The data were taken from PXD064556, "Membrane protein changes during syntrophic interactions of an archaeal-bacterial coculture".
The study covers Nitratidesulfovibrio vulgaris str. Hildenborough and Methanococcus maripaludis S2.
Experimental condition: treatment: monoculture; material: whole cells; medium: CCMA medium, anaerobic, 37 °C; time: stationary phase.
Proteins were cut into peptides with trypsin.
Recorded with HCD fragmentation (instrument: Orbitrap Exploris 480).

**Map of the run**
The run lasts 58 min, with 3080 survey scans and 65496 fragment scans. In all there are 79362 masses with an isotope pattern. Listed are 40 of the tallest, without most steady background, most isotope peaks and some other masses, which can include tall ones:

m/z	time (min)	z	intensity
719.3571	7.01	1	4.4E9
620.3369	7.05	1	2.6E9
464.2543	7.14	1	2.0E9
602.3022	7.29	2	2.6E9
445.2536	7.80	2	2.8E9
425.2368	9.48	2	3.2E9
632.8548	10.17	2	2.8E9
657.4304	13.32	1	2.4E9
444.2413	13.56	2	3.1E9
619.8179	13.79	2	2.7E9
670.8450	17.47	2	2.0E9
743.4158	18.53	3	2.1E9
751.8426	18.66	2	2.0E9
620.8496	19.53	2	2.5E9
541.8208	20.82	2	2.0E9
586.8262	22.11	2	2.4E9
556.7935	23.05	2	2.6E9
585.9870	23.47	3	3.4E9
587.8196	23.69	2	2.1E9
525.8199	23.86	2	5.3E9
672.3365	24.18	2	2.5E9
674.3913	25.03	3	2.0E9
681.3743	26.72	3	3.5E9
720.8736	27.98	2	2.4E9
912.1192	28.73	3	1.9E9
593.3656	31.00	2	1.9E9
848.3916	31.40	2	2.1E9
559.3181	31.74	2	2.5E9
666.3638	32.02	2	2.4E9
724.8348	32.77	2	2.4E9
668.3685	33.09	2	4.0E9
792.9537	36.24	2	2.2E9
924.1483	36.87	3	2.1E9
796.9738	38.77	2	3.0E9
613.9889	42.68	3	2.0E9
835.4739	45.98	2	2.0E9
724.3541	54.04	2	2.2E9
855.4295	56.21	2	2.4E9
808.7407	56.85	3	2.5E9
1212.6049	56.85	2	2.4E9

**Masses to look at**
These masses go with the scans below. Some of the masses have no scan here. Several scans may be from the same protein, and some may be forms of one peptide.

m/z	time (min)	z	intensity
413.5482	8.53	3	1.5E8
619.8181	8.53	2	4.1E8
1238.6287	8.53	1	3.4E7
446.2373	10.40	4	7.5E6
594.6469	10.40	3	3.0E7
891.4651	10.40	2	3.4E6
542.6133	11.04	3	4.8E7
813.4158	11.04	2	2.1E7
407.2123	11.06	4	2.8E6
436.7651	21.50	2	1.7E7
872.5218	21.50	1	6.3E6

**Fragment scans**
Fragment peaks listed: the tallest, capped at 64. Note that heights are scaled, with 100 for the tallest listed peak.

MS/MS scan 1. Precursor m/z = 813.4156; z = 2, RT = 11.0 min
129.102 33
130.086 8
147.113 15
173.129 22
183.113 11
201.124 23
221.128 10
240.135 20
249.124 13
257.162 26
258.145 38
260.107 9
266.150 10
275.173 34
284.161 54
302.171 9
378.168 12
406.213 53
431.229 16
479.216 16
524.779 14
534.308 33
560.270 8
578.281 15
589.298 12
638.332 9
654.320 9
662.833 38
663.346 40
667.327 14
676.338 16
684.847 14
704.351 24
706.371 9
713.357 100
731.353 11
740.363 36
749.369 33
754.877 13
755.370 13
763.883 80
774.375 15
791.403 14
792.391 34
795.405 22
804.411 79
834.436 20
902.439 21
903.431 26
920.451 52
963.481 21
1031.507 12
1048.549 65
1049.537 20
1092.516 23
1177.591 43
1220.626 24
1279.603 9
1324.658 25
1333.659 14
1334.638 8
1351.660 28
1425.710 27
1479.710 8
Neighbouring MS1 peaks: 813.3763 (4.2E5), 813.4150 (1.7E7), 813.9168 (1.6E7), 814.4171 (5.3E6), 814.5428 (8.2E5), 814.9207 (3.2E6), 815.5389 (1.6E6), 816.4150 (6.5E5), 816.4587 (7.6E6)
Shortlist:
* VTTFEKQEEKMQK [almost certain, 99%]
Peak labels: 147.113 = y1, 275.173 = y2, 406.213 = y3, 534.308 = y4, 663.346 = y5, 792.391 = y6, 920.451 = y7, 1048.549 = y8, 524.779 = y8²⁺, 1177.591 = y9, 589.298 = y9²⁺, 1324.658 = y10, 662.833 = y10²⁺, 1425.710 = y11, 713.357 = y11²⁺, 763.883 = y12²⁺, 201.124 = b2, 302.171 = b3, 578.281 = b5, 706.371 = b6, 834.436 = b7, 963.481 = b8, 1092.516 = b9, 1220.626 = b10, 1351.660 = b11, 676.338 = b11²⁺, 1479.710 = b12, 740.363 = b12²⁺, 129.102 = y1-H2O, 130.086 = y1-NH3, 257.162 = y2-H2O, 258.145 = y2-NH3, 774.375 = y6-H2O, 902.439 = y7-H2O, 903.431 = y7-NH3, 654.320 = y10-NH3²⁺, 704.351 = y11-H2O²⁺, 754.877 = y12-H2O²⁺, 755.370 = y12-NH3²⁺, 183.113 = b2-H2O, 284.161 = b3-H2O, 431.229 = b4-H2O, 560.270 = b5-H2O, 1333.659 = b11-H2O, 1334.638 = b11-NH3, 667.327 = b11-H2O²⁺, 731.353 = b12-H2O²⁺, 173.129 = a2, 804.411 = precursor-H2O²⁺, 221.128 = TF-CO internal, 249.124 = TF internal, 260.107 = MQ internal, 378.168 = TFE internal, 479.216 = TTFE internal

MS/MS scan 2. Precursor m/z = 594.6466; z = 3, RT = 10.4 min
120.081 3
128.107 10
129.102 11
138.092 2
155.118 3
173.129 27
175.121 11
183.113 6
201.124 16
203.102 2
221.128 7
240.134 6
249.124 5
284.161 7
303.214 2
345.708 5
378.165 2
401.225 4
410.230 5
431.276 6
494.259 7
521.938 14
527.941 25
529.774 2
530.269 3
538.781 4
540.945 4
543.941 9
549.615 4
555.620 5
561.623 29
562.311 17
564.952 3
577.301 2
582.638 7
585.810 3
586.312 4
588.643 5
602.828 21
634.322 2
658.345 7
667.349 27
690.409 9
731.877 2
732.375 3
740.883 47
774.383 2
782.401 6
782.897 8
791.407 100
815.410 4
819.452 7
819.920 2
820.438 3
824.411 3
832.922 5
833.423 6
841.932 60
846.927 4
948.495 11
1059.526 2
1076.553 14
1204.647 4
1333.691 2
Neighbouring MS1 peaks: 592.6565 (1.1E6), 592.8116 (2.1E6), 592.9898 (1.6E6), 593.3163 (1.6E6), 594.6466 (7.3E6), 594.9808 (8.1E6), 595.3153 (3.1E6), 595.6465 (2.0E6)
Relative to scan 1, the neutral mass is about 156.10 Da heavier. The peaks in common include that scan's b2. Shifted by that mass: scan 1's y1 to 303.214 (y2 here), y2 to 431.276 (y3 here), y3 to 562.311 (y4 here), y4 to 690.409 (y5 here), y5 to 819.452 (y6 here).
Shortlist:
* VTTFEKQEEKMQKR [almost certain, 99%]
Peak labels: 175.121 = y1, 303.214 = y2, 431.276 = y3, 562.311 = y4, 690.409 = y5, 345.708 = y5²⁺, 819.452 = y6, 410.230 = y6²⁺, 948.495 = y7, 1076.553 = y8, 538.781 = y8²⁺, 1204.647 = y9, 602.828 = y9²⁺, 1333.691 = y10, 667.349 = y10²⁺, 740.883 = y11²⁺, 494.259 = y11³⁺, 791.407 = y12²⁺, 527.941 = y12³⁺, 841.932 = y13²⁺, 561.623 = y13³⁺, 201.124 = b2, 401.225 = y6-H2O²⁺, 1059.526 = y8-NH3, 529.774 = y8-H2O²⁺, 530.269 = y8-NH3²⁺, 658.345 = y10-H2O²⁺, 731.877 = y11-H2O²⁺, 732.375 = y11-NH3²⁺, 782.401 = y12-H2O²⁺, 782.897 = y12-NH3²⁺, 832.922 = y13-H2O²⁺, 833.423 = y13-NH3²⁺, 183.113 = b2-H2O, 284.161 = b3-H2O, 173.129 = a2, 588.643 = precursor-H2O³⁺, 203.102 = TT internal, 221.128 = TF-CO internal, 249.124 = TF internal, 378.165 = TFE internal, 120.081 = immonium F

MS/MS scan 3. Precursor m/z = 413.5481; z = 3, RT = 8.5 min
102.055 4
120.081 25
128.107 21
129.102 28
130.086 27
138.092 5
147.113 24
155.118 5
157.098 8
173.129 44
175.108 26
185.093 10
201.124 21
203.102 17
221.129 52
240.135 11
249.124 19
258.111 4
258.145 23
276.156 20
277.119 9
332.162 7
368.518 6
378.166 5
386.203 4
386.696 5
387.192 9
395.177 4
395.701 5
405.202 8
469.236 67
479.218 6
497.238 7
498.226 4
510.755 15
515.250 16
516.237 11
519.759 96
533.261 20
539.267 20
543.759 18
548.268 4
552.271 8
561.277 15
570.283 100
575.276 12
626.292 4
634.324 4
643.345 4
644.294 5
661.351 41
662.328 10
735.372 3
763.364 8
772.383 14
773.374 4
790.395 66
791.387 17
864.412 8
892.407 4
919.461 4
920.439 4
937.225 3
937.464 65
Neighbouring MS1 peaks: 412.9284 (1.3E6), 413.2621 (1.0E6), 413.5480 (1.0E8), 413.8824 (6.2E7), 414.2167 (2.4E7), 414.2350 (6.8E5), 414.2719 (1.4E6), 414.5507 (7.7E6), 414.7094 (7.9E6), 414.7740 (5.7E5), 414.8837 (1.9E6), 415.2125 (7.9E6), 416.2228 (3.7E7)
Against scan 1, this peptide measures about 387.19 Da lighter. The peaks in common include that scan's b2 and y1. Moved by the same mass: that scan's y5 to 276.156 (y2 here), y6 to 405.202 (y3 here), y7 to 533.261 (y4 here), y8 to 661.351 (y5 here), y9 to 790.395 (y6 here).
Shortlist:
* VTTFEKQEEK [almost certain, 99%]
Peak labels: 147.113 = y1, 276.156 = y2, 405.202 = y3, 203.102 = y3²⁺, 533.261 = y4, 661.351 = y5, 790.395 = y6, 395.701 = y6²⁺, 937.464 = y7, 469.236 = y7²⁺, 519.759 = y8²⁺, 570.283 = y9²⁺, 201.124 = b2, 129.102 = y1-H2O, 130.086 = y1-NH3, 258.145 = y2-H2O, 387.192 = y3-H2O, 515.250 = y4-H2O, 643.345 = y5-H2O, 772.383 = y6-H2O, 773.374 = y6-NH3, 386.696 = y6-H2O²⁺, 919.461 = y7-H2O, 920.439 = y7-NH3, 510.755 = y8-H2O²⁺, 561.277 = y9-H2O²⁺, 173.129 = a2, 221.129 = TF-CO internal, 249.124 = TF internal, 258.111 = QE internal, 277.119 = FE internal, 378.166 = TFE internal, 386.203 = EKQ internal, 479.218 = TTFE internal, 102.055 = immonium E, 120.081 = immonium F

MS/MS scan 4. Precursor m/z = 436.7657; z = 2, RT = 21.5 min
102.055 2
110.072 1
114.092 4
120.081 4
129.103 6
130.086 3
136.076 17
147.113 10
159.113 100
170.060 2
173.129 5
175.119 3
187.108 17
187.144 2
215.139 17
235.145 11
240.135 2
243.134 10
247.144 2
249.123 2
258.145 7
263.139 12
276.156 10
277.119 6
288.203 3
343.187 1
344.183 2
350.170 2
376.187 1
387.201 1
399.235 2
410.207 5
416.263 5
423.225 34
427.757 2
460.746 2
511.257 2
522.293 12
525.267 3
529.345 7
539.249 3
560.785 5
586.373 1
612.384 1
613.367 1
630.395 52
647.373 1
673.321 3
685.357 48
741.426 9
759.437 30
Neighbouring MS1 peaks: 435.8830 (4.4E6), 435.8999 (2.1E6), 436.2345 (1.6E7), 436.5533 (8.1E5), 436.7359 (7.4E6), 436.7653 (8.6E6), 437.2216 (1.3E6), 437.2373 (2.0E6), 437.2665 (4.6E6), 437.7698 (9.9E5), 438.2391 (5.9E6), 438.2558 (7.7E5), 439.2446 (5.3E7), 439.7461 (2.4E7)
Shortlist:
* IETLQLR [almost certain, 98%]
Peak labels: 175.119 = y1, 288.203 = y2, 416.263 = y3, 529.345 = y4, 630.395 = y5, 759.437 = y6, 243.134 = b2, 344.183 = b3, 399.235 = y3-NH3, 612.384 = y5-H2O, 613.367 = y5-NH3, 741.426 = y6-H2O, 215.139 = a2, 427.757 = precursor-H2O²⁺, 102.055 = immonium E
Likely also present: SVYVFEK, 2+, precursor 436.23. Ions: 147.113 = y1, 187.108 = b2, 276.156 = y2, 350.170 = b3, 423.225 = y3, 522.293 = y4, 685.357 = y5

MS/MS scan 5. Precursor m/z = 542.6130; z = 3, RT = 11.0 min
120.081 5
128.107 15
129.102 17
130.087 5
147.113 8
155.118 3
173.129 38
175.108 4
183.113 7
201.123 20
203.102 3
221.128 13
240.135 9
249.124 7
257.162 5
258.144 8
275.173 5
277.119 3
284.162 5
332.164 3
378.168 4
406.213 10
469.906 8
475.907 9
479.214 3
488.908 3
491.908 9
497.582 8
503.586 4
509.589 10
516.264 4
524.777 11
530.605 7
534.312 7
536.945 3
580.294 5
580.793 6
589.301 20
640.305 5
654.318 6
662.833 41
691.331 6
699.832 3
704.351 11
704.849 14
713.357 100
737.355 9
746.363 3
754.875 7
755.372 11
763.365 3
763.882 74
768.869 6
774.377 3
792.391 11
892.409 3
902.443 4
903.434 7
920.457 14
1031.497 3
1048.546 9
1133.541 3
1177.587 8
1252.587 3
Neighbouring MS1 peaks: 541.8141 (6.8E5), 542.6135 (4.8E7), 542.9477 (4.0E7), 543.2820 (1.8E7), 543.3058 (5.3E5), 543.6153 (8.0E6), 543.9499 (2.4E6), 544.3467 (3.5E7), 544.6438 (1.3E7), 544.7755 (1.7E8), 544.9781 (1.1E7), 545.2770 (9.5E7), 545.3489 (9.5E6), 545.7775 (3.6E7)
The same neutral mass as scan 1, at another charge and at about the same time. Recurring here: scan 1's y7, y8, y8²⁺, y9, y9²⁺, y10²⁺, y11²⁺ and y12²⁺.
Shortlist:
* VTTFEKQEEKMQK [almost certain, 99%]
Peak labels: 147.113 = y1, 275.173 = y2, 406.213 = y3, 534.312 = y4, 792.391 = y6, 920.457 = y7, 1048.546 = y8, 524.777 = y8²⁺, 1177.587 = y9, 589.301 = y9²⁺, 662.833 = y10²⁺, 713.357 = y11²⁺, 475.907 = y11³⁺, 763.882 = y12²⁺, 509.589 = y12³⁺, 201.123 = b2, 129.102 = y1-H2O, 130.087 = y1-NH3, 257.162 = y2-H2O, 258.144 = y2-NH3, 774.377 = y6-H2O, 902.443 = y7-H2O, 903.434 = y7-NH3, 516.264 = y8-NH3²⁺, 580.294 = y9-H2O²⁺, 580.793 = y9-NH3²⁺, 654.318 = y10-NH3²⁺, 704.351 = y11-H2O²⁺, 704.849 = y11-NH3²⁺, 754.875 = y12-H2O²⁺, 755.372 = y12-NH3²⁺, 183.113 = b2-H2O, 284.162 = b3-H2O, 173.129 = a2, 175.108 = TT-CO internal, 203.102 = TT internal, 221.128 = TF-CO internal, 249.124 = TF internal, 277.119 = FE internal, 378.168 = TFE internal, 479.214 = TTFE internal, 120.081 = immonium F

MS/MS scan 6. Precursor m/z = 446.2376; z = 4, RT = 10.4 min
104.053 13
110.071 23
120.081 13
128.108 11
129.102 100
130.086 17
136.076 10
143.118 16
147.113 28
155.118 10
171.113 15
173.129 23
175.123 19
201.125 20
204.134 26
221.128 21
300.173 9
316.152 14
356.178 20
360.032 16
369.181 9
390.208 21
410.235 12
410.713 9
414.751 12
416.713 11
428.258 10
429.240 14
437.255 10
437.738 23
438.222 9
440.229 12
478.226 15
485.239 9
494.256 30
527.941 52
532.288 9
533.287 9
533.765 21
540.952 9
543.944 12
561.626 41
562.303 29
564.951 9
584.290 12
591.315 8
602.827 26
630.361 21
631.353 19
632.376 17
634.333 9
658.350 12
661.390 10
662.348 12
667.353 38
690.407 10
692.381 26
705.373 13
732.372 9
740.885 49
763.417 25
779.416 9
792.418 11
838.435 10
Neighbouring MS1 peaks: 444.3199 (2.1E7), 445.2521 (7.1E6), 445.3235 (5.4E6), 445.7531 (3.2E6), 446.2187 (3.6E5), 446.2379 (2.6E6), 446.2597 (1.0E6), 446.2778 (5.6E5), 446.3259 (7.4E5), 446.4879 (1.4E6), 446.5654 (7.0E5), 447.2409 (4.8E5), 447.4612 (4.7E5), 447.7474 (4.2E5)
Same neutral mass as scan 2, at another charge and at about the same time. The peaks in common include scan 2's y5, y6²⁺, y9²⁺, y10²⁺, y11²⁺, y11³⁺, y12³⁺ and y13³⁺.
Shortlist:
* VTTFEKQEEKMQKR [almost certain, 99%]
Peak labels: 562.303 = y4, 690.407 = y5, 410.235 = y6²⁺, 602.827 = y9²⁺, 667.353 = y10²⁺, 740.885 = y11²⁺, 494.256 = y11³⁺, 527.941 = y12³⁺, 561.626 = y13³⁺, 201.125 = b2, 658.350 = y10-H2O²⁺, 732.372 = y11-NH3²⁺, 173.129 = a2, 104.053 = immonium M, 120.081 = immonium F

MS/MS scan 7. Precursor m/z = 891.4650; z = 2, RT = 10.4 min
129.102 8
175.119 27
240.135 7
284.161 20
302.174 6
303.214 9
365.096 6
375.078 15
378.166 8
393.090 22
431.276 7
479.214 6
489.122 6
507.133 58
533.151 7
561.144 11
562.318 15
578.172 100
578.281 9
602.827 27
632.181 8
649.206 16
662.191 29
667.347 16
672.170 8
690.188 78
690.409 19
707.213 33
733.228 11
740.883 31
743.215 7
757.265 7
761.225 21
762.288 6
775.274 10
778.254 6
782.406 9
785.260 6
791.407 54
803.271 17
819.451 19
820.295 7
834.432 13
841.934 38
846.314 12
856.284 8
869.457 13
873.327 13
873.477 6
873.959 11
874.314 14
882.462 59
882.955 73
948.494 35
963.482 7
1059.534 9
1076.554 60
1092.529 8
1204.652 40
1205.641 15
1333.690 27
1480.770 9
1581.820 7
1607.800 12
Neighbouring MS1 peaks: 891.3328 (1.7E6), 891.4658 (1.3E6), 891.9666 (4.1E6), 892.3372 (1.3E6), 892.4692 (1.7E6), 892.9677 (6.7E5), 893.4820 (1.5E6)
The same neutral mass as scan 2, at another charge and at about the same time. The peaks in common include scan 2's y8, y9, y9²⁺, y10, y10²⁺, y11²⁺, y12²⁺ and y13²⁺.
Shortlist:
* VTTFEKQEEKMQKR [almost certain, 99%]
Peak labels: 175.119 = y1, 303.214 = y2, 431.276 = y3, 562.318 = y4, 690.409 = y5, 819.451 = y6, 948.494 = y7, 1076.554 = y8, 1204.652 = y9, 602.827 = y9²⁺, 1333.690 = y10, 667.347 = y10²⁺, 1480.770 = y11, 740.883 = y11²⁺, 1581.820 = y12, 791.407 = y12²⁺, 841.934 = y13²⁺, 302.174 = b3, 578.281 = b5, 834.432 = b7, 963.482 = b8, 1092.529 = b9, 1607.800 = b13, 1059.534 = y8-NH3, 782.406 = y12-H2O²⁺, 284.161 = b3-H2O, 882.462 = precursor-H2O²⁺, 882.955 = precursor-NH3²⁺, 378.166 = TFE internal, 479.214 = TTFE internal

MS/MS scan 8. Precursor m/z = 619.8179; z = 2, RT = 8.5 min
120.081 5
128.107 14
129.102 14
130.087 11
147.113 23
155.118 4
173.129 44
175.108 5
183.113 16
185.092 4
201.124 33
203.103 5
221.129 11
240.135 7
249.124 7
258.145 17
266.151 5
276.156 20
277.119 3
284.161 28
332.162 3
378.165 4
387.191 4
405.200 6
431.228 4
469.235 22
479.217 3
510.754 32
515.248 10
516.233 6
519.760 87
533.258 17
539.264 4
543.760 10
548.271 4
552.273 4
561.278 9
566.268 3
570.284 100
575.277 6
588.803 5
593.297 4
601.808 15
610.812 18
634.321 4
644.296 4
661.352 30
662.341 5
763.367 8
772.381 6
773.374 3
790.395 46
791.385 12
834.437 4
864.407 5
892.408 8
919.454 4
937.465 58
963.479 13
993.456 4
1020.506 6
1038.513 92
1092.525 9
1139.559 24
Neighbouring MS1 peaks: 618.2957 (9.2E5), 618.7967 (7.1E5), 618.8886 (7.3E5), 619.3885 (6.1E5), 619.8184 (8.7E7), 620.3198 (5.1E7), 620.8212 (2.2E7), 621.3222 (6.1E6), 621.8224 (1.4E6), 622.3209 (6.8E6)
Same neutral mass as scan 3, in a different charge state and at about the same time. Shared peaks include that scan's y3, y4, y5, y6, y7, y7²⁺, y8²⁺ and y9²⁺.
Shortlist:
* VTTFEKQEEK [almost certain, 99%]
Peak labels: 147.113 = y1, 276.156 = y2, 405.200 = y3, 533.258 = y4, 661.352 = y5, 790.395 = y6, 937.465 = y7, 469.235 = y7²⁺, 1038.513 = y8, 519.760 = y8²⁺, 1139.559 = y9, 570.284 = y9²⁺, 201.124 = b2, 834.437 = b7, 963.479 = b8, 1092.525 = b9, 129.102 = y1-H2O, 130.087 = y1-NH3, 258.145 = y2-H2O, 387.191 = y3-H2O, 515.248 = y4-H2O, 516.233 = y4-NH3, 772.381 = y6-H2O, 773.374 = y6-NH3, 919.454 = y7-H2O, 1020.506 = y8-H2O, 510.754 = y8-H2O²⁺, 561.278 = y9-H2O²⁺, 183.113 = b2-H2O, 284.161 = b3-H2O, 431.228 = b4-H2O, 173.129 = a2, 610.812 = precursor-H2O²⁺, 175.108 = TT-CO internal, 185.092 = TT-H2O internal, 203.103 = TT internal, 221.129 = TF-CO internal, 249.124 = TF internal, 277.119 = FE internal, 378.165 = TFE internal, 479.217 = TTFE internal, 120.081 = immonium F

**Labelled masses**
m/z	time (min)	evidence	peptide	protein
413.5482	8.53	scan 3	VTTFEKQEEK	pfdB
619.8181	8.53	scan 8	VTTFEKQEEK	pfdB
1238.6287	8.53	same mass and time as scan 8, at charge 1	VTTFEKQEEK	pfdB
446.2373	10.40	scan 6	VTTFEKQEEKMQKR	pfdB
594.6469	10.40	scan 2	VTTFEKQEEKMQKR	pfdB
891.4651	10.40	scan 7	VTTFEKQEEKMQKR	pfdB
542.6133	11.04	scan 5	VTTFEKQEEKMQK	pfdB
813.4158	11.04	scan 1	VTTFEKQEEKMQK	pfdB
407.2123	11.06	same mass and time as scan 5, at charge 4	VTTFEKQEEKMQK	pfdB
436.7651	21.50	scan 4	IETLQLR	pfdB
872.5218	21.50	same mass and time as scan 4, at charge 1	IETLQLR	pfdB

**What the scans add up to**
- Scans 1, 2, 3, 4, 5, 6, 7 and 8: 4 peptides of Prefoldin subunit beta (pfdB, Q6M0M5). These scans cover residues 77-97 of its 113 residues.